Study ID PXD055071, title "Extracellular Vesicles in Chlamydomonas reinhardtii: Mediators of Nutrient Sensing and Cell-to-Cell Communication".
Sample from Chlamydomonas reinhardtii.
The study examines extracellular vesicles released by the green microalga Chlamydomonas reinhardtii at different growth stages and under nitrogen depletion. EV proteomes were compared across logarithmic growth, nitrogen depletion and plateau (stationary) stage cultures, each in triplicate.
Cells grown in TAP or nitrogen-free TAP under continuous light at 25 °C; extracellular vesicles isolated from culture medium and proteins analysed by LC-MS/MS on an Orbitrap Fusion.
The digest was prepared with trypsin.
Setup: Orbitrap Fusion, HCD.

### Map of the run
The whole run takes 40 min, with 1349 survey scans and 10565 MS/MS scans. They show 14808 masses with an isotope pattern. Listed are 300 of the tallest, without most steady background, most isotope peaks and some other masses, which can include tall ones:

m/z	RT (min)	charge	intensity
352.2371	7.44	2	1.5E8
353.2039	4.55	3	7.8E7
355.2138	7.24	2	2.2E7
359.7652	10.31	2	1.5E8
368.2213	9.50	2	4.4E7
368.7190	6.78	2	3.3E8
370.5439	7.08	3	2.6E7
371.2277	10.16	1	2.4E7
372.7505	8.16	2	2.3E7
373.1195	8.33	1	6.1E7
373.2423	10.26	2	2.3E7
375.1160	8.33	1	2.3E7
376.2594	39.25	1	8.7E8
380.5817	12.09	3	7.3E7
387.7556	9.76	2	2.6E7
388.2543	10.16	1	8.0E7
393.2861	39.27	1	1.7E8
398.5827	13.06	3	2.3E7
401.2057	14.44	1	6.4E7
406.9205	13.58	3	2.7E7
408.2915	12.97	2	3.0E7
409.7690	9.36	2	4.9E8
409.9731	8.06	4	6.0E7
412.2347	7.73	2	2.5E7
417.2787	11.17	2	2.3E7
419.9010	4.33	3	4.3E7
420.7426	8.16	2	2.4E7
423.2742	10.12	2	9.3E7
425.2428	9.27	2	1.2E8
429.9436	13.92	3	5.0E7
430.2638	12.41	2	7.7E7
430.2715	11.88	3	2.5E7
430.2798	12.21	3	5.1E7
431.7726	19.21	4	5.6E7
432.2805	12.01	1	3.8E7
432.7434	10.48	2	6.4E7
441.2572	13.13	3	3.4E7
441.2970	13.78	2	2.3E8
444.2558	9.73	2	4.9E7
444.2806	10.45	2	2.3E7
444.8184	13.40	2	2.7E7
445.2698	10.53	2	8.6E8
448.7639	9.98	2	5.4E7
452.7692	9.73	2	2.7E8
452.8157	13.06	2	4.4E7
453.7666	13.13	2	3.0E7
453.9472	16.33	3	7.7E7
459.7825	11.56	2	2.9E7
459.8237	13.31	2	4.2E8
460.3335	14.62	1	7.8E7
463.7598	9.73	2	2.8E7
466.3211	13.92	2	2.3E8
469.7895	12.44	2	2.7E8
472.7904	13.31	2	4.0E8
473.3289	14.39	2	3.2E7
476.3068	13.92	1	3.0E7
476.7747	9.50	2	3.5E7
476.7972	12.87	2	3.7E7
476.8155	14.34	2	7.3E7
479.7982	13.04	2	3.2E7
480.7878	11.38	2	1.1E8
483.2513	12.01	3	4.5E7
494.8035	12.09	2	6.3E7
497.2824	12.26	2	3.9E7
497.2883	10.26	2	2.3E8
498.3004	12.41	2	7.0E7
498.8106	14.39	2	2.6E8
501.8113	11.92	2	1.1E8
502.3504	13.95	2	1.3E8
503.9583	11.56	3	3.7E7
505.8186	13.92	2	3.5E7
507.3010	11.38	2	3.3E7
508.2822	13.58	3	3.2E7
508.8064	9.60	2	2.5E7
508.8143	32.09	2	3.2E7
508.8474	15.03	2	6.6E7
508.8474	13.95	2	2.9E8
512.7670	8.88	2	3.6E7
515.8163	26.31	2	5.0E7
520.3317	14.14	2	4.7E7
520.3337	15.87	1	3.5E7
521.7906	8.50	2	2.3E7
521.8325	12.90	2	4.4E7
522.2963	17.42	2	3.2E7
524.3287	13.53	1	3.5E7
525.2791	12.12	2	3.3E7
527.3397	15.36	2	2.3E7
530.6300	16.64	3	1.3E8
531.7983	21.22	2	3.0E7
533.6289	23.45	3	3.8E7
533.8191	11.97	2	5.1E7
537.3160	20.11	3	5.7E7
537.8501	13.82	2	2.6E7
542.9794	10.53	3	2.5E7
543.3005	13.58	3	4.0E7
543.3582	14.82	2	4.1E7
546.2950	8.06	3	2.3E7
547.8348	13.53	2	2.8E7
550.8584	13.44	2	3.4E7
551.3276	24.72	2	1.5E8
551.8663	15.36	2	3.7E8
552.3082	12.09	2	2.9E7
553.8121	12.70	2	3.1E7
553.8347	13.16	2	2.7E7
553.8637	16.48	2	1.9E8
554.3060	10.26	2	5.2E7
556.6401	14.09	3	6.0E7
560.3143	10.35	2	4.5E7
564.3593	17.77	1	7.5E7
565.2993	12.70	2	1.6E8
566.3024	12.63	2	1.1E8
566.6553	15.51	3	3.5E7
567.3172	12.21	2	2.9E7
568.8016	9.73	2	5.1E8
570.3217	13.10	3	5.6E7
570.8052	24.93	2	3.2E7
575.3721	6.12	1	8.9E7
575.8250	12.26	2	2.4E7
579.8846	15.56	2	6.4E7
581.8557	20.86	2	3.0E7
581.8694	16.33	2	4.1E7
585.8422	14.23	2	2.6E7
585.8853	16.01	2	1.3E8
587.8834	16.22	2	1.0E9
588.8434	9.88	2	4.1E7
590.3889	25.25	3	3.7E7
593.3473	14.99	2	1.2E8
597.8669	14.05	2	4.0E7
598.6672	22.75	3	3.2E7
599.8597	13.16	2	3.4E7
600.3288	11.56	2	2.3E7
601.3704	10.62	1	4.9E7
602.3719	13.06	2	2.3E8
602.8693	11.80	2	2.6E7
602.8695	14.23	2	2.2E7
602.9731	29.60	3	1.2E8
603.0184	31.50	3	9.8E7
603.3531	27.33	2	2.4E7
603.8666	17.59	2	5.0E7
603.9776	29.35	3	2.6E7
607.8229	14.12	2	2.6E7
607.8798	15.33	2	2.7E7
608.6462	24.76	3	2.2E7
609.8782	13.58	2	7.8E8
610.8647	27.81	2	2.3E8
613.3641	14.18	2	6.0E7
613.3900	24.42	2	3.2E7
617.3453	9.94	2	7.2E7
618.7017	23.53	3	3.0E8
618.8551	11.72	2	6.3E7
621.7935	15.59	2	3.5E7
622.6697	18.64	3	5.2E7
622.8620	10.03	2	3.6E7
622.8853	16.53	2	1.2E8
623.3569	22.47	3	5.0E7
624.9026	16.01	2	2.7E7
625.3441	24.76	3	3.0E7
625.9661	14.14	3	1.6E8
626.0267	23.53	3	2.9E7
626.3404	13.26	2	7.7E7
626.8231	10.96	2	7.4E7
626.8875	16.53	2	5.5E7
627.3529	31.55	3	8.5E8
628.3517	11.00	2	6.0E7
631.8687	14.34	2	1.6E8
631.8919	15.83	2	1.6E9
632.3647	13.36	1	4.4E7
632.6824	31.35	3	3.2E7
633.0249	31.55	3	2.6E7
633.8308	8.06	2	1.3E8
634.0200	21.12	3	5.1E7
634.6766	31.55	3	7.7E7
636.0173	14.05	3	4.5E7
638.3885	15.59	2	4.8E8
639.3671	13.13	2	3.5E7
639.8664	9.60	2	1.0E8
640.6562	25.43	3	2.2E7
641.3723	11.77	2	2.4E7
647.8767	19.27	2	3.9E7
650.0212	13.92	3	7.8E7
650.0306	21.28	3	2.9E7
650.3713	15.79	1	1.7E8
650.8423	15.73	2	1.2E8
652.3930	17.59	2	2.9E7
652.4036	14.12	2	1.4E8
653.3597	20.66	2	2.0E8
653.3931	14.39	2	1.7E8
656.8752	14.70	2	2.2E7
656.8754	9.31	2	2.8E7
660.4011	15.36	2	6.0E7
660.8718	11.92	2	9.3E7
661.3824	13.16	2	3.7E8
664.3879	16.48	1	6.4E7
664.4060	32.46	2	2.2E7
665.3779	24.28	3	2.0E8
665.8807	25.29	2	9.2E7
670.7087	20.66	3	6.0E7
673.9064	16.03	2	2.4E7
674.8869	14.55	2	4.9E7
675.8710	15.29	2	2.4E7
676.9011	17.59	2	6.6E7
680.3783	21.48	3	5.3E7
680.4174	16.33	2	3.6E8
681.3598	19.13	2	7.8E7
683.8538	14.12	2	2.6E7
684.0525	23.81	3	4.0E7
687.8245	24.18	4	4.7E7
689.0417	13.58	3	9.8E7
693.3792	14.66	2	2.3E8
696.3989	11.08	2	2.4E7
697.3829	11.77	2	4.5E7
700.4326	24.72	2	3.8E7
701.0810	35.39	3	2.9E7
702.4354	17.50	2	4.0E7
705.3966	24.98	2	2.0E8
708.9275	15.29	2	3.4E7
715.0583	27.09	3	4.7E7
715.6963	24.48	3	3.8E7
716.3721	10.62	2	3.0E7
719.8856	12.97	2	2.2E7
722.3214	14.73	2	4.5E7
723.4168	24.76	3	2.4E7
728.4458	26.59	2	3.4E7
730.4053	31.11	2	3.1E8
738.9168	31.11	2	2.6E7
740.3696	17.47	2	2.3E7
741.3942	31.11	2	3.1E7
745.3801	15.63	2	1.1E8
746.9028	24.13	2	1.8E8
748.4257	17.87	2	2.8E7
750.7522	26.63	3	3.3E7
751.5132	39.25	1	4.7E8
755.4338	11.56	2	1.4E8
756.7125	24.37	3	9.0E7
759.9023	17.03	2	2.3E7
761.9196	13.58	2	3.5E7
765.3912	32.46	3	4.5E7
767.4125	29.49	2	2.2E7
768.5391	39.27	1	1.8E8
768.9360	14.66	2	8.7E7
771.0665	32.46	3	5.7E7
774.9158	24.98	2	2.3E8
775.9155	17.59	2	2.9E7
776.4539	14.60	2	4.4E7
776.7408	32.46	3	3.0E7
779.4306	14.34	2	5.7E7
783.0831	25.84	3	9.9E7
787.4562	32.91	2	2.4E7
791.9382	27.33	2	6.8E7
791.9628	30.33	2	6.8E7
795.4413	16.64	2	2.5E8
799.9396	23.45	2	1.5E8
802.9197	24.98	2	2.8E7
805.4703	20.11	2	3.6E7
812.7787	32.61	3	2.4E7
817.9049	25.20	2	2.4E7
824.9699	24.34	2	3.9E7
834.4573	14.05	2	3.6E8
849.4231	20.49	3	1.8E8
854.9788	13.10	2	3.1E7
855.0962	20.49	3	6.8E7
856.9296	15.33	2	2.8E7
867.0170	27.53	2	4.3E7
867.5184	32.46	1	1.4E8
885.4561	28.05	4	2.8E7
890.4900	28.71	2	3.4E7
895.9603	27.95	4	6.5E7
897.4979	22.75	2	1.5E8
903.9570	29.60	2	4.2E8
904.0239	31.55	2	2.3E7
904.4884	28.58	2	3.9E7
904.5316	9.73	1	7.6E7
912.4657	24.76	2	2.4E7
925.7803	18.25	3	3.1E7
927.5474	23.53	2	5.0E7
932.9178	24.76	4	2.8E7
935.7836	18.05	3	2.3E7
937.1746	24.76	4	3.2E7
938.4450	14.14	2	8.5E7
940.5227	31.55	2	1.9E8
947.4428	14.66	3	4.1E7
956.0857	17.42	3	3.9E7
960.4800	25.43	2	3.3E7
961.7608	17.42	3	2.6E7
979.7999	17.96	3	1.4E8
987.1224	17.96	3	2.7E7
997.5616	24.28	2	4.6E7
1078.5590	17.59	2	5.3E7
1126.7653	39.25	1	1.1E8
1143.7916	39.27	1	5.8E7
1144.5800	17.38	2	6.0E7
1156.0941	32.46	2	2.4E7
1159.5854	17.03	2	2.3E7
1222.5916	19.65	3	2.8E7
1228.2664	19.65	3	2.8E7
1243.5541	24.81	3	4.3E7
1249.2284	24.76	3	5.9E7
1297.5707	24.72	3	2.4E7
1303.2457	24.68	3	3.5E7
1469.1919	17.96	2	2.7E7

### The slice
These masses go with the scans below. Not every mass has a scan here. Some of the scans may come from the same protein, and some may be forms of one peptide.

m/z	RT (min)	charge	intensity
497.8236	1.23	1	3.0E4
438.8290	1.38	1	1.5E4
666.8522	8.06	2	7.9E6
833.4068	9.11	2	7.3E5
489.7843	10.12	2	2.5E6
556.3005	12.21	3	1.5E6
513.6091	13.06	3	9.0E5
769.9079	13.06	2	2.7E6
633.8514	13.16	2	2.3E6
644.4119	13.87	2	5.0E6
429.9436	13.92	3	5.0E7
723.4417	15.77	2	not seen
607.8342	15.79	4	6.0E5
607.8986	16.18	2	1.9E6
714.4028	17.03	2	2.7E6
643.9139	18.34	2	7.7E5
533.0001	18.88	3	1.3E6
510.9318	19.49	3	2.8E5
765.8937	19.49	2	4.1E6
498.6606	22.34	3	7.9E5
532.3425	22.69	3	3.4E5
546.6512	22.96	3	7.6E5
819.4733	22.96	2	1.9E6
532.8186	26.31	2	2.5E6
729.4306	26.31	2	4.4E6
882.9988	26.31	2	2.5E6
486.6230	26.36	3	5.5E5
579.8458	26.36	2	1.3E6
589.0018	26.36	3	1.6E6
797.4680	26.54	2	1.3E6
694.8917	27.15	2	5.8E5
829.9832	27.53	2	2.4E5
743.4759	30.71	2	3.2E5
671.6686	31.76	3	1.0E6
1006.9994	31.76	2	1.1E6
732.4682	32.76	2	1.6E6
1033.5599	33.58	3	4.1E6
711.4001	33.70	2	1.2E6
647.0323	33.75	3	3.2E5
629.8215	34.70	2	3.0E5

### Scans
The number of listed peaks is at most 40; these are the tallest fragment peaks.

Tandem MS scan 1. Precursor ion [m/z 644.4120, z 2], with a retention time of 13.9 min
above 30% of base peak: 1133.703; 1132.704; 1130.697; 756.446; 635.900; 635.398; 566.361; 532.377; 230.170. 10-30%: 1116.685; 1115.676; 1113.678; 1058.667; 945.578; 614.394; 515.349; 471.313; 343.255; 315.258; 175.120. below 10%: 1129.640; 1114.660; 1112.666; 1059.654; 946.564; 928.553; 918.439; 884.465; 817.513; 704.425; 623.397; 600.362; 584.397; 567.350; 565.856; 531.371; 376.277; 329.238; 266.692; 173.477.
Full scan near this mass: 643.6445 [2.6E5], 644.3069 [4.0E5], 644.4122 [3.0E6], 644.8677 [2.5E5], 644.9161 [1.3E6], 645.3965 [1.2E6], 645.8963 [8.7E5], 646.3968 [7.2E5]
Peaks accounted for:
mz,ion
532.377,y2
756.446,b5
635.900,precursor-NH3 2+
230.170,intact tag
343.255,b1
945.578,y6
471.313,b2
315.258,a1
175.120,y1
515.349,y2-NH3
584.397,b3
704.425,y4
817.513,y5
Best hit: (+229.16)-IQIGDK(+229.16)R
Reliability: very likely, 90%

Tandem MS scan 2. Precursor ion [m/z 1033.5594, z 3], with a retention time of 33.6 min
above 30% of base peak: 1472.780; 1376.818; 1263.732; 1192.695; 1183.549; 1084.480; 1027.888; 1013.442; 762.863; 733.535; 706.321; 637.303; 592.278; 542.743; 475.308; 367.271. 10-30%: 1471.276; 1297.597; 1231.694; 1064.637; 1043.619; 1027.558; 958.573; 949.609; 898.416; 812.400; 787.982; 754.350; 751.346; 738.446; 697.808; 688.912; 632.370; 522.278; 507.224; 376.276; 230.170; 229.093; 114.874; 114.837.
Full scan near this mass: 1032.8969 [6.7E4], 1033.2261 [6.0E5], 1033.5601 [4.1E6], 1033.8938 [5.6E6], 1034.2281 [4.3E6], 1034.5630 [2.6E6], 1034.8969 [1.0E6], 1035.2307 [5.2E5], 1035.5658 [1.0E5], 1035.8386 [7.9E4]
Peaks accounted for:
mz,ion
1084.480,b7
1013.442,b6
1263.732,y7
1027.888,precursor-NH3 3+
1183.549,b8
367.271,y2 2+
637.303,b3
733.535,y2
1376.818,y8
475.308,y4 2+
1192.695,y6
738.446,y9 2+
1064.637,y5
230.170,intact tag
688.912,y8 2+
949.609,y4
751.346,b4
632.370,y7 2+
898.416,b5
1043.619,y15 2+
1027.558,precursor-H2O 3+
787.982,y10 2+
229.093,NN internal
1297.597,b9
958.573,y13 2+
376.276,y1
522.278,b2
1231.694,y18 2+
Best hit: (+229.16)-YEDNFDAVNNLVVIAQDTDK(+229.16)K(+229.16)
Reliability: near certain, 99%

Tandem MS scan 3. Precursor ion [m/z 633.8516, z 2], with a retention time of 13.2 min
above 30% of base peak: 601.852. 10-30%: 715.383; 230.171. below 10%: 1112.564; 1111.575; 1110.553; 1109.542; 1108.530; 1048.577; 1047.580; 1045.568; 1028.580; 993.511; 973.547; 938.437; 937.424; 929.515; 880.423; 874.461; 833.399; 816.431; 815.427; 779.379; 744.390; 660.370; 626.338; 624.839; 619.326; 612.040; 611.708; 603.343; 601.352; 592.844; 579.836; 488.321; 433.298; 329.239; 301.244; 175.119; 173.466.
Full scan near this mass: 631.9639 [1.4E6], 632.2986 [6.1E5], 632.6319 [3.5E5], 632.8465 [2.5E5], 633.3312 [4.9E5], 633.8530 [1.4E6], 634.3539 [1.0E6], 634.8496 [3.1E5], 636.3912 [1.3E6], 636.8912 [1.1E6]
Peaks accounted for:
mz,ion
601.852,precursor-CH4SO 2+
230.171,intact tag
715.383,b5-CH4SO
488.321,y4
175.119,y1
301.244,a1
329.239,b1
874.461,y8-CH4SO
929.515,b7-CH4SO
816.431,b6-CH4SO
779.379,b5
1028.580,b8-CH4SO
624.839,precursor-H2O 2+
880.423,b6
993.511,b7
603.343,y5
Best hit: (+229.16)-VSTM(+15.99)DTLVR
Reliability: near certain, 99%

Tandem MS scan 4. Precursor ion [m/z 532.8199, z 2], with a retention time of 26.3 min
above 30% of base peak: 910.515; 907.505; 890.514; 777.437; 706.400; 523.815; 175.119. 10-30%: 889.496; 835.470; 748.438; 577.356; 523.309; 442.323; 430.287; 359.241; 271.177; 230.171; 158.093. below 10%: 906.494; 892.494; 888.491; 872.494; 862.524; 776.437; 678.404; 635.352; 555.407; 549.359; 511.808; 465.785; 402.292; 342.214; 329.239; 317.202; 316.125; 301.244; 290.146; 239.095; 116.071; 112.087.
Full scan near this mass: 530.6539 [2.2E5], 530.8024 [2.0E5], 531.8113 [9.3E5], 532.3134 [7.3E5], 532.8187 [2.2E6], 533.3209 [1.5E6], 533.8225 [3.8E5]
Peaks accounted for:
mz,ion
777.437,b5
175.119,y1
706.400,b4
523.815,precursor-H2O 2+
890.514,b6
359.241,y3
230.171,intact tag
577.356,b3
430.287,b2
748.438,y6
158.093,y1-NH3
271.177,y2-NH3
635.352,y5
317.202,b1
678.404,a4
862.524,a6
342.214,y3-NH3
112.087,R-NH3 immonium
402.292,a2
549.359,a3
Best hit: (+229.16)-SLFEALR
Reliability: near certain, 99%

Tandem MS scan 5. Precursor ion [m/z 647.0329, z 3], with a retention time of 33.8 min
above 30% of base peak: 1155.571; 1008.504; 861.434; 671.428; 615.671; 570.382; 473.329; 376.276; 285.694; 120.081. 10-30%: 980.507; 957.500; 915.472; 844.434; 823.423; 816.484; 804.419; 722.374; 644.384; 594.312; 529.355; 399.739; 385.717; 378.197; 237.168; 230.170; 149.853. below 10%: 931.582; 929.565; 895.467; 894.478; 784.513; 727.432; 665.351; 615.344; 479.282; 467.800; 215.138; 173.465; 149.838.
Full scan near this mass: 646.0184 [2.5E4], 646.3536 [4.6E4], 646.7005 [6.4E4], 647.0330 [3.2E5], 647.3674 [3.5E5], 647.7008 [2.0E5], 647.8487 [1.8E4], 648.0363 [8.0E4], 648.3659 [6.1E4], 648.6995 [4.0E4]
Peaks accounted for:
mz,ion
570.382,y3
120.081,F immonium
861.434,b6
1008.504,b7
473.329,y2
376.276,y1
285.694,y3 2+
671.428,y4
1155.571,b8
644.384,b4
980.507,a7
529.355,b3
230.170,intact tag
804.419,b5
237.168,y2 2+
784.513,y5
931.582,y6
215.138,LT internal
Best hit: (+229.16)-SLVDC(+57.02)GFFLTPPK(+229.16)
Reliability: near certain, 99%

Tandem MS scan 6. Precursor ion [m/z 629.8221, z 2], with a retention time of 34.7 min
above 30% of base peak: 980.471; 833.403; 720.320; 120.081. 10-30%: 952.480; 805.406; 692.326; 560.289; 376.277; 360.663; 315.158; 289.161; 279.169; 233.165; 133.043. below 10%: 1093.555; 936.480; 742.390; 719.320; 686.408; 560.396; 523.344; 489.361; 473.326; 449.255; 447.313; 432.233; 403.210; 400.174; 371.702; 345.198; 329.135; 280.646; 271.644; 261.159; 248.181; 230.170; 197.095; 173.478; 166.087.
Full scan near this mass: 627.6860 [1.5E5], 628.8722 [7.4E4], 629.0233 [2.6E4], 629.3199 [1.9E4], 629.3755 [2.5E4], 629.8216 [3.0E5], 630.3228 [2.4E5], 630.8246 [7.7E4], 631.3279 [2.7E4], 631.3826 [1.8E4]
Peaks accounted for:
mz,ion
833.403,b5
720.320,b4
980.471,b6
120.081,F immonium
805.406,a5
560.289,b3
279.169,y2
952.480,a6
692.326,a4
133.043,C(cam) immonium
166.087,y1
261.159,y2-H2O
230.170,intact tag
1093.555,b7
345.198,b1
432.233,b2
Best hit: (+229.16)-DSQC(+57.02)IFLF
Reliability: near certain, 99%

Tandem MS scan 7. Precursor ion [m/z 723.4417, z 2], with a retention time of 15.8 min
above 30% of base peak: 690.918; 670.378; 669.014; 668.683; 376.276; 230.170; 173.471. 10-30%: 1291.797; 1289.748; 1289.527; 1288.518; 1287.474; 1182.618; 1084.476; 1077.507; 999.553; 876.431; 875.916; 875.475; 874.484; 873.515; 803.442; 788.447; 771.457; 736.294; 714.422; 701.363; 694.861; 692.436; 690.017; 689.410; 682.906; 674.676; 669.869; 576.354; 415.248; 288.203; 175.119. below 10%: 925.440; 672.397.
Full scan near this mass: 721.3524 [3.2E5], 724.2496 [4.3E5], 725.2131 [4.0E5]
Peaks accounted for:
mz,ion
230.170,intact tag
376.276,y1
771.457,b6
999.553,b8
714.422,precursor-H2O 2+
576.354,y3
415.248,b2
672.397,b5
Best hit: (+229.16)-NAGTVVVEAK(+229.16)
Reliability: very likely, 85%

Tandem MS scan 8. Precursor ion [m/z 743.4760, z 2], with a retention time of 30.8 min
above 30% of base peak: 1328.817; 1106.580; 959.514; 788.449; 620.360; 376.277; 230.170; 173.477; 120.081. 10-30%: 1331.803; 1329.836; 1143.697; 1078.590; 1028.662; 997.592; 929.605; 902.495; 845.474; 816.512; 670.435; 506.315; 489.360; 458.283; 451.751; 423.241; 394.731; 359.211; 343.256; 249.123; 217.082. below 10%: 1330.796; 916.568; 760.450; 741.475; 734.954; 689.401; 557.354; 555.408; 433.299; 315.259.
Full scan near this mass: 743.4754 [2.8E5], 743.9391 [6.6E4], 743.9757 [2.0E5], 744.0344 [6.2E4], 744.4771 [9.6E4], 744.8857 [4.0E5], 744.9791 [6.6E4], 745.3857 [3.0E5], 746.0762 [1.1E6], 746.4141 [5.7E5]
Peaks accounted for:
mz,ion
230.170,intact tag
376.277,y1
343.256,b1
458.283,b2
670.435,b4
816.512,y5
1028.662,y7
489.360,y2
1143.697,y8
997.592,b7
929.605,y6
315.259,a1
741.475,b5
734.954,precursor-NH3 2+
557.354,b3
Best hit: (+229.16)-LDVLAQQLK(+229.16)
Reliability: near certain, 98%

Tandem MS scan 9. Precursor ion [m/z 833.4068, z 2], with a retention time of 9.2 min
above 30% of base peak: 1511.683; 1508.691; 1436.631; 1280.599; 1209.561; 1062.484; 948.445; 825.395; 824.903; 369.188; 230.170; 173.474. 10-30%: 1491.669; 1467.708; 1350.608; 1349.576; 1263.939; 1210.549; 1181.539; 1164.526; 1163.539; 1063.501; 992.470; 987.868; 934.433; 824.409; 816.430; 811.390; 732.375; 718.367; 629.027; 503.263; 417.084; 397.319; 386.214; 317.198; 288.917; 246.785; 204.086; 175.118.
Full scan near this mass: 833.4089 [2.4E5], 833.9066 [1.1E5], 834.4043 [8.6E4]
Peaks accounted for:
mz,ion
230.170,intact tag
824.903,precursor-NH3 2+
1280.599,b11
1062.484,b9
948.445,b7
369.188,y3-NH3
1209.561,b10
175.118,y1
503.263,b3
386.214,y3
718.367,y7
1163.539,y11
317.198,b1
824.409,precursor-H2O 2+
1491.669,b13
934.433,y9
732.375,b5
Best hit: (+229.16)-SGETQSEGGFAPNR
Reliability: near certain, 99%

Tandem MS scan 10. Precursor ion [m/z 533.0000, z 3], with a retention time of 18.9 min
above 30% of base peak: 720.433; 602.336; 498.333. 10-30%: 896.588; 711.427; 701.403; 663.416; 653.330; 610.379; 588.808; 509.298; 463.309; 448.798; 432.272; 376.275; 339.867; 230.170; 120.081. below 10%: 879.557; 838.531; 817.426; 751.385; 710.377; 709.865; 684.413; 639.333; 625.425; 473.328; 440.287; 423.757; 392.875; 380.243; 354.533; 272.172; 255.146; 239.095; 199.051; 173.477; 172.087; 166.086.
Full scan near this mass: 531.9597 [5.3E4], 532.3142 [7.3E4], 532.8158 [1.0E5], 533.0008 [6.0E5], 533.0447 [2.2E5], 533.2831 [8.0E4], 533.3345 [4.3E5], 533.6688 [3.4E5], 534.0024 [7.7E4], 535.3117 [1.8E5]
Peaks accounted for:
mz,ion
498.333,y7 2+
602.336,b4
448.798,y6 2+
896.588,y6
230.170,intact tag
701.403,b5
663.416,b9 2+
625.425,PGLK(+229.16) internal
272.172,y2
879.557,y6-NH3
255.146,y2-NH3
440.287,y6-NH3 2+
Best hit: (+229.16)-GVTDVPGLK(+229.16)PR
Reliability: toss-up, 60%

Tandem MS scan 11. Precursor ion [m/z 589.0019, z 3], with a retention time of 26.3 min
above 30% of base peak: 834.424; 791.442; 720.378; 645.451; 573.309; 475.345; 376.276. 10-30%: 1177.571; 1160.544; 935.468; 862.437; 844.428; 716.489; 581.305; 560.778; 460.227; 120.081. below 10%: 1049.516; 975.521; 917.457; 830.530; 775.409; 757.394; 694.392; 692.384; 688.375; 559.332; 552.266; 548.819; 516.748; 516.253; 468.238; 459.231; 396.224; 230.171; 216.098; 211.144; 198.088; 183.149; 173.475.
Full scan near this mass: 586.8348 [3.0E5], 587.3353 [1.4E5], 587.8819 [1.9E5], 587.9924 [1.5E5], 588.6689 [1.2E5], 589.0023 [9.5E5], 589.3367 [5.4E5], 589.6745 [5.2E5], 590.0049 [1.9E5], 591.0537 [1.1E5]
Peaks accounted for:
mz,ion
475.345,y2
645.451,y4
720.378,b4
376.276,y1
834.424,b5
573.309,b3
716.489,y5
1177.571,b9
460.227,b2
120.081,F immonium
1160.544,b9-NH3
935.468,b6
917.457,b6-H2O
230.171,intact tag
216.098,NT internal
830.530,y6
198.088,NT-H2O internal
1049.516,b7
692.384,a4
Best hit: (+229.16)-DDLFNTNAGIVK(+229.16)
Reliability: near certain, 99%

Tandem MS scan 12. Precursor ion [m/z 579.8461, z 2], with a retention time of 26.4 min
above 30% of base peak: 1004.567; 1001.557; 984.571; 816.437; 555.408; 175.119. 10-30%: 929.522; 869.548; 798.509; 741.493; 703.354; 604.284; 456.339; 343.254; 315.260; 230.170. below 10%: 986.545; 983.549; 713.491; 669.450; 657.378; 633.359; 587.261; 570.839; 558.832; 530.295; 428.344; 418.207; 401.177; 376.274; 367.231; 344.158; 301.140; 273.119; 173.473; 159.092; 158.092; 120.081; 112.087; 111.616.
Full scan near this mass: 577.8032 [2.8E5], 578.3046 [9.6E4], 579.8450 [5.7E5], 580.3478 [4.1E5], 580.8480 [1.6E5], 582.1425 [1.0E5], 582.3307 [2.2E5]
Peaks accounted for:
mz,ion
175.119,y1
816.437,y7
555.408,b3
984.571,b7
230.170,intact tag
343.254,b1
456.339,b2
798.509,b5
703.354,y6
869.548,b6
315.260,a1
741.493,b4
604.284,y5
273.119,y2-NH3
570.839,precursor-H2O 2+
587.261,y5-NH3
418.207,y4
158.092,y1-NH3
401.177,y4-NH3
159.092,W immonium
344.158,y3-NH3
713.491,a4
428.344,a2
112.087,R-NH3 immonium
Best hit: (+229.16)-LIVWGADR
Reliability: near certain, 99%

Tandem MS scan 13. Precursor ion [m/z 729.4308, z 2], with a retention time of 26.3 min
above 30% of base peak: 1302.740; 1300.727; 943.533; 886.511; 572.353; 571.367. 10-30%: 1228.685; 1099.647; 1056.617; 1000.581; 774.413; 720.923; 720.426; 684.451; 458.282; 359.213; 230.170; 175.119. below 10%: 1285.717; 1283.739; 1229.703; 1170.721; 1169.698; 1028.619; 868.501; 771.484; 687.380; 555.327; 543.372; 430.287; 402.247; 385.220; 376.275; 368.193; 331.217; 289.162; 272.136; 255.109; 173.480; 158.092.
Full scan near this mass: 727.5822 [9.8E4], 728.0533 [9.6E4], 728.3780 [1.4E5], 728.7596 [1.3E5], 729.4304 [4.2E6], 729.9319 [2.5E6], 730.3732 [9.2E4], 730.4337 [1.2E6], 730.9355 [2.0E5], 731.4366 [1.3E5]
Peaks accounted for:
mz,ion
572.353,y5
886.511,b6
571.367,b3
943.533,b7
359.213,b1
1099.647,y10
1000.581,y9
458.282,b2
684.451,b4
1056.617,b8
720.923,precursor-NH3 2+
774.413,y7
175.119,y1
720.426,precursor-H2O 2+
230.170,intact tag
1169.698,b9
1283.739,b10
331.217,a1
272.136,y2-NH3
771.484,b5
430.287,a2
385.220,y3-NH3
1028.619,a8
868.501,b6-H2O
687.380,y6
543.372,a3
289.162,y2
555.327,y5-NH3
158.092,y1-NH3
402.247,y3
Best hit: (+229.16)-EVLISDGILNR
Reliability: near certain, 99%

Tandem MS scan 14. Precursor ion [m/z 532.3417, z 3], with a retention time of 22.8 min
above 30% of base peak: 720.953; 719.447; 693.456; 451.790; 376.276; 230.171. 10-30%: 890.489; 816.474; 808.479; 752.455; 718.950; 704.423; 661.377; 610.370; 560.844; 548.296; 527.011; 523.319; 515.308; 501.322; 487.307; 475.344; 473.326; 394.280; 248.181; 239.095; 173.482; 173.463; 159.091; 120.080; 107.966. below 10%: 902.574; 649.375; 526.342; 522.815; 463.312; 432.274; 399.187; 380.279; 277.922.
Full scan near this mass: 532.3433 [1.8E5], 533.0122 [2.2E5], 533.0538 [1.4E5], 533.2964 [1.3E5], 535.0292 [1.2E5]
Peaks accounted for:
mz,ion
451.790,b4 2+
376.276,y1
693.456,y4
230.171,intact tag
487.307,b5 2+
120.080,F immonium
560.844,b6 2+
808.479,y5
475.344,y2
610.370,b7 2+
394.280,b3 2+
526.342,precursor-H2O 3+
902.574,b4
Best hit: (+229.16)-K(+229.16)SIDAFVK(+229.16)
Reliability: toss-up, 60%

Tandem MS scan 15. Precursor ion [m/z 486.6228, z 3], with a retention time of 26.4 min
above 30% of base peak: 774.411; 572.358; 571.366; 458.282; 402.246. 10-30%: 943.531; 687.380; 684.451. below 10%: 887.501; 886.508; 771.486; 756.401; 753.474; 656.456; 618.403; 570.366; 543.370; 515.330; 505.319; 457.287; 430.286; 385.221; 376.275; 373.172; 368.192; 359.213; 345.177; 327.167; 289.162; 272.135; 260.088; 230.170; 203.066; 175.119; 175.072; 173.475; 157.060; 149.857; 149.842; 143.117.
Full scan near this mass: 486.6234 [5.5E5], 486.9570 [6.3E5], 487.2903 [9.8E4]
The same neutral mass as scan 13, in a different charge state and at about the same time. Shared peaks include scan 13's b5, b6, b7, y1, y2, y3, y6 and y7.
Peaks accounted for:
mz,ion
571.366,b3
458.282,b2
774.411,y7
402.246,y3
684.451,b4
687.380,y6
943.531,b7
359.213,b1
756.401,y7-H2O
175.119,y1
289.162,y2
515.330,y4
543.370,a3
430.286,a2
887.501,y8
272.135,y2-NH3
260.088,SDG internal
886.508,b6
203.066,SD internal
771.486,b5
385.221,y3-NH3
175.072,SD-CO internal
230.170,intact tag
656.456,a4
753.474,b5-H2O
373.172,ISDG internal
Best hit: (+229.16)-EVLISDGILNR
Reliability: near certain, 99%

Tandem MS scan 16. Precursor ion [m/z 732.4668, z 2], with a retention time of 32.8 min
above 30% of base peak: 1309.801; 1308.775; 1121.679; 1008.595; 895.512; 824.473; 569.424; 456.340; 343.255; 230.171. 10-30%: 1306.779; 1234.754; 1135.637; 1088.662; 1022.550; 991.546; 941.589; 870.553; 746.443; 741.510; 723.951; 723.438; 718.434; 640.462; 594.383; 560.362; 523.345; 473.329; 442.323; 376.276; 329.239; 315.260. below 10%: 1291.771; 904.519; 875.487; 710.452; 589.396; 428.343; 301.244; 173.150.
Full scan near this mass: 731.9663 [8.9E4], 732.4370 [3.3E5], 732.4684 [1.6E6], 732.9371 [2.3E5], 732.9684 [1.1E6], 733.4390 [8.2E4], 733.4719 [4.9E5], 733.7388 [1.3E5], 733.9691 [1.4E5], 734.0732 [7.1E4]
Peaks accounted for:
mz,ion
230.171,intact tag
1008.595,y7
343.255,b1
895.512,y6
456.340,b2
1121.679,y8
824.473,y5
569.424,b3
640.462,b4
376.276,y1
594.383,y3
941.589,b7
870.553,b6
315.260,a1
523.345,y2
741.510,b5
1088.662,b8
723.951,precursor-NH3 2+
428.343,a2
Best hit: (+229.16)-LILATEAFK(+229.16)
Reliability: near certain, 99%

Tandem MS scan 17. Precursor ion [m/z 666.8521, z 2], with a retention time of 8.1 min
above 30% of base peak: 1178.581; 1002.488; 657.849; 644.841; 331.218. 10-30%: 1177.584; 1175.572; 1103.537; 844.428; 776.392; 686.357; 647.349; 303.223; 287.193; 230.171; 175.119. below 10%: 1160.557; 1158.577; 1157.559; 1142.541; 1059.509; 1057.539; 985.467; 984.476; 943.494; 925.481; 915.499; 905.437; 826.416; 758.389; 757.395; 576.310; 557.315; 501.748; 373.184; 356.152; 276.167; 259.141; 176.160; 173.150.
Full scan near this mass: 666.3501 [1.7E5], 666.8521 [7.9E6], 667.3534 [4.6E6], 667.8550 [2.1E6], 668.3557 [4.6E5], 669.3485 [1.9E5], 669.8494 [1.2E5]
Peaks accounted for:
mz,ion
1002.488,y9
331.218,b1
657.849,precursor-H2O 2+
230.171,intact tag
303.223,a1
647.349,y6
844.428,b6
776.392,y7
686.357,b4
175.119,y1
943.494,b7
757.395,b5
557.315,b3
1057.539,b8
373.184,y3-NH3
905.437,y8
826.416,b6-H2O
259.141,y2-NH3
985.467,y9-NH3
501.748,y9 2+
1158.577,b9
576.310,y5
276.167,y2
925.481,b7-H2O
984.476,y9-H2O
915.499,a7
Best hit: (+229.16)-TPEEASVNTR
Reliability: near certain, 99%

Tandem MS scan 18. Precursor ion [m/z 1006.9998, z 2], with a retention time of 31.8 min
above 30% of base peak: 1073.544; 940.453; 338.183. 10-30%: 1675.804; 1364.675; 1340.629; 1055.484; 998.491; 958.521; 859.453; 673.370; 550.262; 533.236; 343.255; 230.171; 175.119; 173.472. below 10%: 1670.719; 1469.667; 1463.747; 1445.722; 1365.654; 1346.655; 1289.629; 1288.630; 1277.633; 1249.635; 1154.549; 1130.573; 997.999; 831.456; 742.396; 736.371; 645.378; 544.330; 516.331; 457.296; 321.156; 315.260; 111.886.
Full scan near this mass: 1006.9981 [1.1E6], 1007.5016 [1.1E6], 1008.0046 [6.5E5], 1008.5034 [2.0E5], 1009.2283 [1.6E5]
Peaks accounted for:
mz,ion
338.183,y2
940.453,y8
1073.544,b7
673.370,b4
230.171,intact tag
859.453,b5
998.491,precursor-NH3 2+
343.255,b1
533.236,y4-NH3
550.262,y4
958.521,b6
1340.629,y11
1055.484,y9
175.119,y1
1675.804,b13
1364.675,b10
457.296,b2
997.999,precursor-H2O 2+
1277.633,b9
1463.747,b11
1154.549,y10
315.260,a1
1130.573,b8
645.378,a4
321.156,y2-NH3
1445.722,b11-H2O
831.456,a5
1346.655,b10-H2O
1670.719,y14
544.330,b3
1469.667,y12
736.371,y6
1249.635,a9
516.331,a3
Best hit: (+229.16)-LNSEWVDGFSVPDYR
Reliability: near certain, 99%

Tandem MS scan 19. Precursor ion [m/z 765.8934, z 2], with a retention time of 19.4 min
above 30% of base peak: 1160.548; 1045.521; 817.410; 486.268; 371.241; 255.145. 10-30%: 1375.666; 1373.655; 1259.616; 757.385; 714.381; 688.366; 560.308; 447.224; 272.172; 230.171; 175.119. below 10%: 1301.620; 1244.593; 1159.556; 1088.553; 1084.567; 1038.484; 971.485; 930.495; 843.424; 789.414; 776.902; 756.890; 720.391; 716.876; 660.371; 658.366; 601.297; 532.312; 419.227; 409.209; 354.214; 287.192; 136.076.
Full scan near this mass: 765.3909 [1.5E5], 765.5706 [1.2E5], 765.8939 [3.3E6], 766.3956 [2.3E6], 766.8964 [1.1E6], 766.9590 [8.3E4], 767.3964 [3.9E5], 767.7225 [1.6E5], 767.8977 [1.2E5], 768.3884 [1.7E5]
Peaks accounted for:
mz,ion
1160.548,b8
371.241,y3
486.268,y4
1045.521,b7
817.410,b5
255.145,y2-NH3
272.172,y2
688.366,b4
1259.616,b9
175.119,y1
230.171,intact tag
757.385,precursor-NH3 2+
447.224,b2
714.381,y6
560.308,b3
930.495,b6
971.485,y8
843.424,y7
756.890,precursor-H2O 2+
532.312,a3
1084.567,y9
789.414,a5
287.192,b1
419.227,a2
601.297,y5
1244.593,y10
354.214,y3-NH3
660.371,a4
Best hit: (+229.16)-GC(+57.02)LQEIDDVPR
Reliability: near certain, 99%

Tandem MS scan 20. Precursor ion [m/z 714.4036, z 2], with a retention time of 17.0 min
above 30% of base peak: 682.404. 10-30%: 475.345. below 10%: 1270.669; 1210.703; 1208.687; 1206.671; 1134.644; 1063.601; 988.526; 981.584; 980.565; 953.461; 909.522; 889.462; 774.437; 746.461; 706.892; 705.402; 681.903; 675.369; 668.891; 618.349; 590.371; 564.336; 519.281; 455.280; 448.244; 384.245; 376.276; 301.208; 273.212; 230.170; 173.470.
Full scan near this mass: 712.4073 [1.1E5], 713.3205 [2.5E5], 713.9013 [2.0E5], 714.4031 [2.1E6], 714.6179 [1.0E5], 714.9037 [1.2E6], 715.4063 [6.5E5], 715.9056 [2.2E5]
Peaks accounted for:
mz,ion
682.404,precursor-CH4SO 2+
475.345,y2
889.462,b7-CH4SO
230.170,intact tag
953.461,b7
746.461,y5
376.276,y1
980.565,y7
1063.601,y8-CH4SO
590.371,y3
909.522,y6
301.208,b1
273.212,a1
455.280,b3-CH4SO
618.349,b4-CH4SO
988.526,b8-CH4SO
774.437,b6-CH4SO
448.244,b2
384.245,b2-CH4SO
675.369,b5-CH4SO
519.281,b3
705.402,precursor-H2O 2+
Best hit: (+229.16)-AM(+15.99)AYGVDVK(+229.16)
Reliability: near certain, 99%

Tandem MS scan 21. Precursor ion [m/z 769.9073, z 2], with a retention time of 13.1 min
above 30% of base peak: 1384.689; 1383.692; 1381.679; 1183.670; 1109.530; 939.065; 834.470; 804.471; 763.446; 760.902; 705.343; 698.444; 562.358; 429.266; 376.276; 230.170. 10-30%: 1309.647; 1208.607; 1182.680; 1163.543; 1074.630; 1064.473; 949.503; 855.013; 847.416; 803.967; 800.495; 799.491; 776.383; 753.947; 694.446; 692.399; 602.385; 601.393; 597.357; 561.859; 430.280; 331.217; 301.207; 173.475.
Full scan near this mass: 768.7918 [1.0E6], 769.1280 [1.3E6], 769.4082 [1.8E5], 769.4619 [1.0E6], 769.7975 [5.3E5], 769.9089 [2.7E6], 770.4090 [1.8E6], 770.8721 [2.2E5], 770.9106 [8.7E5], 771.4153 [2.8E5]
Peaks accounted for:
mz,ion
230.170,intact tag
705.343,b4
834.470,y6
376.276,y1
1109.530,y8
763.446,y5
760.902,precursor-H2O 2+
430.280,b2
692.399,y4
331.217,b1
1208.607,y9
776.383,b5
847.416,b6
1064.473,b8
949.503,y7
1163.543,b9
Best hit: (+229.16)-TVC(+57.02)DAAGC(+57.02)VK(+229.16)
Reliability: near certain, 99%

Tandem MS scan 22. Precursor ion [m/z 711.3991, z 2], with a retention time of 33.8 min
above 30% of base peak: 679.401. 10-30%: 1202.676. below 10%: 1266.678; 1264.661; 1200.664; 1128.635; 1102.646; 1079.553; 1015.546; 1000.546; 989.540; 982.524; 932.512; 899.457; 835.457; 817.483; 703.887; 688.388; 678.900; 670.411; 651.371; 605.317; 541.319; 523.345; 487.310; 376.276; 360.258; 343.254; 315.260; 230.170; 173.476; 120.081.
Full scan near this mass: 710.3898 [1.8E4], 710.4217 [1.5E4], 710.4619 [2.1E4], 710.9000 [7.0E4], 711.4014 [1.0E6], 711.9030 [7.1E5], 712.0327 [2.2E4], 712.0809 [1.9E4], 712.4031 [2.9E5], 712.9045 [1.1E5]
Peaks accounted for:
mz,ion
679.401,precursor-CH4SO 2+
817.483,y4
315.260,a1
230.170,intact tag
1015.546,y6-CH4SO
541.319,b3-CH4SO
343.254,b1
376.276,y1
670.411,y3
523.345,y2
605.317,b3
932.512,y5
835.457,b5-CH4SO
688.388,b4-CH4SO
1079.553,y6
982.524,b6-CH4SO
120.081,F immonium
899.457,b5
Best hit: (+229.16)-IM(+15.99)DFFFK(+229.16)
Reliability: near certain, 99%

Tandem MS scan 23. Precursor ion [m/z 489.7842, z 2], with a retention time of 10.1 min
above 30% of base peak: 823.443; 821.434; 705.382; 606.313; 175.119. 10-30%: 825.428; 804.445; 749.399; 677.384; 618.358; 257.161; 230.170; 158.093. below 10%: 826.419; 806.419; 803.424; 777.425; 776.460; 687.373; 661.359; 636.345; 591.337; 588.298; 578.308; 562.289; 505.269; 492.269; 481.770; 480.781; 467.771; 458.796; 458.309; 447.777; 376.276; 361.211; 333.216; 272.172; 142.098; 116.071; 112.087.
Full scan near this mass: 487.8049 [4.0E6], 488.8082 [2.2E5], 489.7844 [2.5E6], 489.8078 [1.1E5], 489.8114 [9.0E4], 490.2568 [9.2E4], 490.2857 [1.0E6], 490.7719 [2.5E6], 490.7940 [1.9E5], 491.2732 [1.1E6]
Peaks accounted for:
mz,ion
175.119,y1
705.382,b5
606.313,b4
804.445,b6
230.170,intact tag
618.358,y6
677.384,a5
257.161,y2-NH3
158.093,y1-NH3
588.298,b4-H2O
480.781,precursor-H2O 2+
687.373,b5-H2O
361.211,b1
776.460,a6
505.269,b3
333.216,a1
112.087,R-NH3 immonium
Best hit: (+229.16)-MGSTVVR
Reliability: very likely, 95%

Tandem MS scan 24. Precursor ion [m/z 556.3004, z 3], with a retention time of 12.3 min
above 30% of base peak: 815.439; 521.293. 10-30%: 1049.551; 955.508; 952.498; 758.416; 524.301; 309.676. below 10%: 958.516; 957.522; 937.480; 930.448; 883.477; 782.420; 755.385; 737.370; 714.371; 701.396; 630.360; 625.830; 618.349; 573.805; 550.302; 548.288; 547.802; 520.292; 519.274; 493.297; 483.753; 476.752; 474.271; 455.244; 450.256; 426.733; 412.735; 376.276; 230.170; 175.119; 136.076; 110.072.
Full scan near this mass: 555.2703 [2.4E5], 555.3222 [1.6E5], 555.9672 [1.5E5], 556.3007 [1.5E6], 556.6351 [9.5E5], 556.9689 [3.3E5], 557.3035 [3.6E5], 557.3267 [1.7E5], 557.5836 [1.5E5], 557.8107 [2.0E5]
Peaks accounted for:
mz,ion
521.293,b3
815.439,y9
952.498,y10
758.416,y8
1049.551,y11
573.805,y12 2+
230.170,intact tag
175.119,y1
630.360,y6
455.244,b7 2+
450.256,b2
426.733,b6 2+
493.297,a3
618.349,b4
136.076,Y immonium
483.753,b8 2+
701.396,y7
476.752,y10 2+
110.072,H immonium
625.830,b12 2+
519.274,b9 2+
550.302,precursor-H2O 3+
474.271,y4
Best hit: (+229.16)-YGAPPHGGAGVGLER
Reliability: near certain, 99%

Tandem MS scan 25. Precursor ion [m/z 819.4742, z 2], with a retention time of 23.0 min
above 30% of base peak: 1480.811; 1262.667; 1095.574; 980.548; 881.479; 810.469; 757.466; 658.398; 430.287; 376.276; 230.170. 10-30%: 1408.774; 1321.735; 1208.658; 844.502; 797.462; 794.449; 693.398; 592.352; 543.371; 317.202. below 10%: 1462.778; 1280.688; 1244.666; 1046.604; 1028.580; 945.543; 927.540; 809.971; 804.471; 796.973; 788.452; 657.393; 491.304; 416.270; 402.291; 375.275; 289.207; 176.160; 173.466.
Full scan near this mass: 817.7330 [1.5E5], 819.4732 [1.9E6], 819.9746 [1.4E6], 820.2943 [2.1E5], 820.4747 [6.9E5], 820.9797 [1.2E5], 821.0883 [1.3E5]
Peaks accounted for:
mz,ion
658.398,b4
376.276,y1
980.548,y7
881.479,y6
230.170,intact tag
810.469,precursor-H2O 2+
1262.667,b10
1095.574,y8
430.287,b2
757.466,b5
1208.658,y9
543.371,b3
317.202,b1
794.449,y5
844.502,b6
693.398,y4
592.352,y3
1321.735,y10
402.291,a2
491.304,y2
1046.604,b8
945.543,b7
927.540,b7-H2O
289.207,a1
1028.580,b8-H2O
1244.666,b10-H2O
Best hit: (+229.16)-SLLDVSTTTDK(+229.16)
Reliability: near certain, 99%

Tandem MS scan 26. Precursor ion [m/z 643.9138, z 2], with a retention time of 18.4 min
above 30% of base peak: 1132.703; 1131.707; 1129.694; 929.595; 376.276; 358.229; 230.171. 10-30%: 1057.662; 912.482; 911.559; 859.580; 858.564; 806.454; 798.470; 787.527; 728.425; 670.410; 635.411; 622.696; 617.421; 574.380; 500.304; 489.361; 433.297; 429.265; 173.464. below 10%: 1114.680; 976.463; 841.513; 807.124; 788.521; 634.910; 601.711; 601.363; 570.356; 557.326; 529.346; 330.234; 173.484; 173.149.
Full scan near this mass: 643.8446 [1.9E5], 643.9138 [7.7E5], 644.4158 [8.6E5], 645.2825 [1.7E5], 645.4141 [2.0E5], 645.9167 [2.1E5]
Peaks accounted for:
mz,ion
230.171,intact tag
376.276,y1
929.595,y7
358.229,b1
787.527,y5
798.470,b6
858.564,y6
429.265,b2
670.410,b5
911.559,b7
489.361,y2
617.421,y3
500.304,b3
330.234,a1
557.326,b4
634.910,precursor-H2O 2+
Best hit: (+229.16)-QAAGLQLK(+229.16)
Reliability: near certain, 99%

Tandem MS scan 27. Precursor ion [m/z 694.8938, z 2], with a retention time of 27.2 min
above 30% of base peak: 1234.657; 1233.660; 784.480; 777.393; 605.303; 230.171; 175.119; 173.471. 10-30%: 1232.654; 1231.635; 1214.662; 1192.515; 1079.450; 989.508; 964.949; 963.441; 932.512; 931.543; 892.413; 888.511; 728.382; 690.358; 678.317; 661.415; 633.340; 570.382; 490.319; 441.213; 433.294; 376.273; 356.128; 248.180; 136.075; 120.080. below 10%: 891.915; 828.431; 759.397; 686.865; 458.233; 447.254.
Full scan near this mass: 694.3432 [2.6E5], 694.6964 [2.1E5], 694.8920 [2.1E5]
Peaks accounted for:
mz,ion
784.480,b6
605.303,y5
230.171,intact tag
175.119,y1
931.543,b7
120.080,F immonium
989.508,y9
1214.662,b10
570.382,b4
441.213,y4-NH3
458.233,y4
Best hit: (+229.16)-GIGLVDFPADR
Reliability: very likely, 95%

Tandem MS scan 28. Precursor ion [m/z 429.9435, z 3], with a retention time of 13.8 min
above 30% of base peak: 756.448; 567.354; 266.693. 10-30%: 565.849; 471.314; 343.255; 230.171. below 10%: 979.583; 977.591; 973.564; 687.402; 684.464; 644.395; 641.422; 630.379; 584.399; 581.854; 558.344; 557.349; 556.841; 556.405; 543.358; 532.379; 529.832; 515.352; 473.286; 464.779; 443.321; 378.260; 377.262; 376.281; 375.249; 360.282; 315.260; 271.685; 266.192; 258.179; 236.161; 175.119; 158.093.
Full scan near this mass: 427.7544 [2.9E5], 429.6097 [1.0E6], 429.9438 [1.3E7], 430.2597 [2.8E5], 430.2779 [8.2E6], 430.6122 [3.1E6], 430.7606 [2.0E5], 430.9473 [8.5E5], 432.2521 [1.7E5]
The same neutral mass as scan 1, at another charge and at about the same time. Recurring here: scan 1's b1, b2, b3, b5, y1 and y2.
Peaks accounted for:
mz,ion
266.693,y2 2+
756.448,b5
471.314,b2
230.171,intact tag
343.255,b1
175.119,y1
315.260,a1
687.402,y4-NH3
473.286,y6 2+
584.399,b3
515.352,y2-NH3
532.379,y2
641.422,b4
630.379,y3-NH3
258.179,y2-NH3 2+
158.093,y1-NH3
556.405,a3
464.779,y6-NH3 2+
443.321,a2
Best hit: (+229.16)-IQIGDK(+229.16)R
Reliability: near certain, 99%

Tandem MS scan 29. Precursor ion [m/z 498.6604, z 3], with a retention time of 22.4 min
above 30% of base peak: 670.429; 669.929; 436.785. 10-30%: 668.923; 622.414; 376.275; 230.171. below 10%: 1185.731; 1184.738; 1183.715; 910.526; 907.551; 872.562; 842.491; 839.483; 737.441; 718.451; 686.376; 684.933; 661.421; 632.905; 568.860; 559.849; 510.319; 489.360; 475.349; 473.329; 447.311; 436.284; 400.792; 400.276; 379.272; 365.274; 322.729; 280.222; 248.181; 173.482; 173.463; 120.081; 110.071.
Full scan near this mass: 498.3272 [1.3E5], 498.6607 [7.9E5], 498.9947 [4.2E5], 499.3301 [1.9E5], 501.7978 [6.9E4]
Peaks accounted for:
mz,ion
436.785,b4 2+
622.414,y3
376.275,y1
230.171,intact tag
475.349,y2
737.441,y4
907.551,y6
510.319,b5 2+
559.849,b6 2+
872.562,b4
379.272,b3 2+
322.729,b2 2+
120.081,F immonium
Best hit: (+229.16)-K(+229.16)GLDFVK(+229.16)
Reliability: near certain, 99%

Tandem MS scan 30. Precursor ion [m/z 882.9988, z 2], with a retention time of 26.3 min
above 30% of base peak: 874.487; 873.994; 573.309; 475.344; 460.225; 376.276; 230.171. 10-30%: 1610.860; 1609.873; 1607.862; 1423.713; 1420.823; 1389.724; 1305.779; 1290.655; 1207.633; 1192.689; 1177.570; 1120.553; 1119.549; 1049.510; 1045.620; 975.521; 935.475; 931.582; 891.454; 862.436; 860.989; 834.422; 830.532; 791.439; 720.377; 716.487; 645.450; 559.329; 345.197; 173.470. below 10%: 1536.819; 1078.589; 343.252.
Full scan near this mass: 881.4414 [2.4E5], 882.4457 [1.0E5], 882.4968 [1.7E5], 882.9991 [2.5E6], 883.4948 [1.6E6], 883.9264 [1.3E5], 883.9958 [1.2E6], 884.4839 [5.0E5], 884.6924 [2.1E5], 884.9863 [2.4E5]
Same neutral mass as scan 11, at another charge and at about the same time. Recurring here: scan 11's b6, b7, b9, y1, y2, y4, y5 and y6.
Peaks accounted for:
mz,ion
874.487,precursor-NH3 2+
460.225,b2
376.276,y1
230.171,intact tag
873.994,precursor-H2O 2+
475.344,y2
573.309,b3
720.377,b4
834.422,b5
1045.620,y8
1290.655,b10
645.450,y4
1177.570,b9
1120.553,b8
1192.689,y9
830.532,y6
1305.779,y10
931.582,y7
716.487,y5
1389.724,b11
1049.510,b7
345.197,b1
935.475,b6
Best hit: (+229.16)-DDLFNTNAGIVK(+229.16)
Reliability: near certain, 99%

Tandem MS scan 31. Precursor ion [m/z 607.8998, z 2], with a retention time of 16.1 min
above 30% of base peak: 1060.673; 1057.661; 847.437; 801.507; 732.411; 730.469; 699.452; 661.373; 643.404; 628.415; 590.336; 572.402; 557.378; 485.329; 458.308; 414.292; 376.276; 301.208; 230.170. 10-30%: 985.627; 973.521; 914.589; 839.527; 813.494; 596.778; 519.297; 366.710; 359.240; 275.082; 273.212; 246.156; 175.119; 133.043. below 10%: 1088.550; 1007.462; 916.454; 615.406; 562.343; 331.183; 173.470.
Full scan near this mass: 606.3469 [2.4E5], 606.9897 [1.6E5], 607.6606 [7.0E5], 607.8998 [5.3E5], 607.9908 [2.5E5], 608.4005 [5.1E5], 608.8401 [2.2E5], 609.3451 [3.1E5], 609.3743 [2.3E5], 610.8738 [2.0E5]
Peaks accounted for:
mz,ion
572.402,y3
643.404,b5
230.170,intact tag
801.507,y6
376.276,y1
730.469,y5
485.329,b3
301.208,b1
414.292,b2
914.589,y7
273.212,a1
839.527,b7
615.406,a5
Best hit: (+229.16)-ALASAPVK(+229.16)
Reliability: near certain, 98%

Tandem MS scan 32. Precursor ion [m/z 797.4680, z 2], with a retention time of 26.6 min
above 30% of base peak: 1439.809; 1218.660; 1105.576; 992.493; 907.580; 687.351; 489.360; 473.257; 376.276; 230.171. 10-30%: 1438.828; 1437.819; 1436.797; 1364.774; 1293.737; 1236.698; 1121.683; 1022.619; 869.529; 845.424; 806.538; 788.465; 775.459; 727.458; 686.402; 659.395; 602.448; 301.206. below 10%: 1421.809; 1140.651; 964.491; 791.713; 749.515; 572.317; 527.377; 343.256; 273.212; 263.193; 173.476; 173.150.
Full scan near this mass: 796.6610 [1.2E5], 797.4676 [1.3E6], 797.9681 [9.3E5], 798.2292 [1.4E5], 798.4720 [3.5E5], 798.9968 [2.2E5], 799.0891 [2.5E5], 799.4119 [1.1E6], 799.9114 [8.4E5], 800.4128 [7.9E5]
Peaks accounted for:
mz,ion
376.276,y1
473.257,b3
687.351,b5
907.580,y6
230.171,intact tag
992.493,b8
1105.576,b9
489.360,y2
1218.660,b10
1121.683,y8
788.465,precursor-H2O 2+
1022.619,y7
602.448,y3
845.424,b7
301.206,b1
1293.737,y10
1236.698,y9
806.538,y5
572.317,b4
964.491,a8
273.212,a1
749.515,y4
Best hit: (+229.16)-AGDVDTGFIIK(+229.16)
Reliability: near certain, 99%

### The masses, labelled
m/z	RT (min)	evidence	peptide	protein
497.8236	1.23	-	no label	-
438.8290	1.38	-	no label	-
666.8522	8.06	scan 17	(+229.16)-TPEEASVNTR	Peptidase M11 gametolysin domain-containing protein (A8J363)
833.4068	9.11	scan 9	(+229.16)-SGETQSEGGFAPNR	PSBP
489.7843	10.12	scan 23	(+229.16)-MGSTVVR	Plasma membrane ATPase (A8IFK0)
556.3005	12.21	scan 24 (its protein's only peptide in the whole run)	(+229.16)-YGAPPHGGAGVGLER	aspartate--tRNA ligase (A8J1X8) (rests on one peptide)
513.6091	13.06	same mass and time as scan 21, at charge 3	(+229.16)-TVC(+57.02)DAAGC(+57.02)VK(+229.16)	Peptidase M11 gametolysin domain-containing protein (A8J363)
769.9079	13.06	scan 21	(+229.16)-TVC(+57.02)DAAGC(+57.02)VK(+229.16)	Peptidase M11 gametolysin domain-containing protein (A8J363)
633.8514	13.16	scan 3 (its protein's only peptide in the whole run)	(+229.16)-VSTM(+15.99)DTLVR	YdbS-like PH domain-containing protein (A0A2K3E6F2) (rests on one peptide)
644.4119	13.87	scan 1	(+229.16)-IQIGDK(+229.16)R	PSBP
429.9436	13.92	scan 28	(+229.16)-IQIGDK(+229.16)R	PSBP
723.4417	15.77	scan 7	(+229.16)-NAGTVVVEAK(+229.16)	MDH2
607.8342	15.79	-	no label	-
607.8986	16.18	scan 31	(+229.16)-ALASAPVK(+229.16)	Long-chain-fatty-acid--CoA ligase (A8JH58)
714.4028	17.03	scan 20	(+229.16)-AM(+15.99)AYGVDVK(+229.16)	Plasma membrane ATPase (A8IFK0)
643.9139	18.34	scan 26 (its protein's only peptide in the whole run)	(+229.16)-QAAGLQLK(+229.16)	Importin N-terminal domain-containing protein (A0A2K3E702) (rests on one peptide)
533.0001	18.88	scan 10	(+229.16)-GVTDVPGLK(+229.16)PR (uncertain)	Uncharacterized protein (A0A2K3CS97), if the peptide is right
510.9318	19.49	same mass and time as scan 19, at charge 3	(+229.16)-GC(+57.02)LQEIDDVPR	Intraflagellar transport protein component IFT52 (Q944U2)
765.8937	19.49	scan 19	(+229.16)-GC(+57.02)LQEIDDVPR	Intraflagellar transport protein component IFT52 (Q944U2)
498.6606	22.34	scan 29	(+229.16)-K(+229.16)GLDFVK(+229.16)	MDH2
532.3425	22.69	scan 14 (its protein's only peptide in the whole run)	(+229.16)-K(+229.16)SIDAFVK(+229.16) (uncertain)	Cyanobacterial aminoacyl-tRNA synthetase CAAD domain-containing protein (A8IAW5), if the peptide is right (rests on one peptide)
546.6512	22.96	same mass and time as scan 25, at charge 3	(+229.16)-SLLDVSTTTDK(+229.16)	PSBP
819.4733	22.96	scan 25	(+229.16)-SLLDVSTTTDK(+229.16)	PSBP
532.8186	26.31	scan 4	(+229.16)-SLFEALR	Uncharacterized protein (A0A2K3CS97)
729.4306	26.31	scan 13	(+229.16)-EVLISDGILNR	Intraflagellar transport protein component IFT52 (Q944U2)
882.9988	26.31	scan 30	(+229.16)-DDLFNTNAGIVK(+229.16)	MDH2
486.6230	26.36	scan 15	(+229.16)-EVLISDGILNR	Intraflagellar transport protein component IFT52 (Q944U2)
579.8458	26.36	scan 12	(+229.16)-LIVWGADR	Biotin carboxylase (A0A2K3DGE7)
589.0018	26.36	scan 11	(+229.16)-DDLFNTNAGIVK(+229.16)	MDH2
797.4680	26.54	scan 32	(+229.16)-AGDVDTGFIIK(+229.16)	Biotin carboxylase (A0A2K3DGE7)
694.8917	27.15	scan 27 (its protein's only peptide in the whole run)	(+229.16)-GIGLVDFPADR	RSP5 (rests on one peptide)
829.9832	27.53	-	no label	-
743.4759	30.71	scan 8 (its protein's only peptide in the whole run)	(+229.16)-LDVLAQQLK(+229.16)	Nucleosome assembly protein (A0A2K3E1Q3) (rests on one peptide)
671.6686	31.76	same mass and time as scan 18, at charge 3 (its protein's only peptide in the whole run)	(+229.16)-LNSEWVDGFSVPDYR	SRCR domain-containing protein (A0A2K3D9D1) (rests on one peptide)
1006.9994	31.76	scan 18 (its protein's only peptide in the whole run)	(+229.16)-LNSEWVDGFSVPDYR	SRCR domain-containing protein (A0A2K3D9D1) (rests on one peptide)
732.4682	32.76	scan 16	(+229.16)-LILATEAFK(+229.16)	Biotin carboxylase (A0A2K3DGE7)
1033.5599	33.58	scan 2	(+229.16)-YEDNFDAVNNLVVIAQDTDK(+229.16)K(+229.16)	PSBP
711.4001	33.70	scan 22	(+229.16)-IM(+15.99)DFFFK(+229.16)	Intraflagellar transport protein component IFT52 (Q944U2)
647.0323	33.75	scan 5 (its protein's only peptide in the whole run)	(+229.16)-SLVDC(+57.02)GFFLTPPK(+229.16)	Protein kinase domain-containing protein (A0A2K3D3T4) (rests on one peptide)
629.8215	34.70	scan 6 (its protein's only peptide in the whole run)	(+229.16)-DSQC(+57.02)IFLF	40S ribosomal protein S24 (A8I0I1) (rests on one peptide)

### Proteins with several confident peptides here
- Scans 1, 2, 9, 25 and 28: 4 peptides of Oxygen-evolving enhancer protein 2, chloroplastic (PSBP, P11471). These scans cover residues 106-126, 151-164, 169-179 and 220-226 of its 245 residues.
- Scans 7, 11, 29 and 30: 3 peptides of malate dehydrogenase (MDH2, P93106). These scans cover residues 123-134, 244-253 and 342-348 of its 355 residues.
- Scans 12, 16 and 32: 3 peptides of Biotin carboxylase (CHLRE_08g359350v5, A0A2K3DGE7). These scans cover residues 430-437 and 465-484 of its 515 residues.
- Scans 13, 15, 19 and 22: 3 peptides of Intraflagellar transport protein component IFT52 (Q944U2). These scans cover residues 131-141, 240-246 and 284-294 of its 454 residues.
- Scans 17 and 21: 2 peptides of Peptidase M11 gametolysin domain-containing protein (CHLRE_03g144564v5, A8J363). These scans cover residues 106-115 and 445-454 of its 756 residues.
- Scans 20 and 23: 2 peptides of Plasma membrane ATPase (CHLRE_03g164600v5, A8IFK0). These scans cover residues 189-195 and 486-494 of its 1081 residues.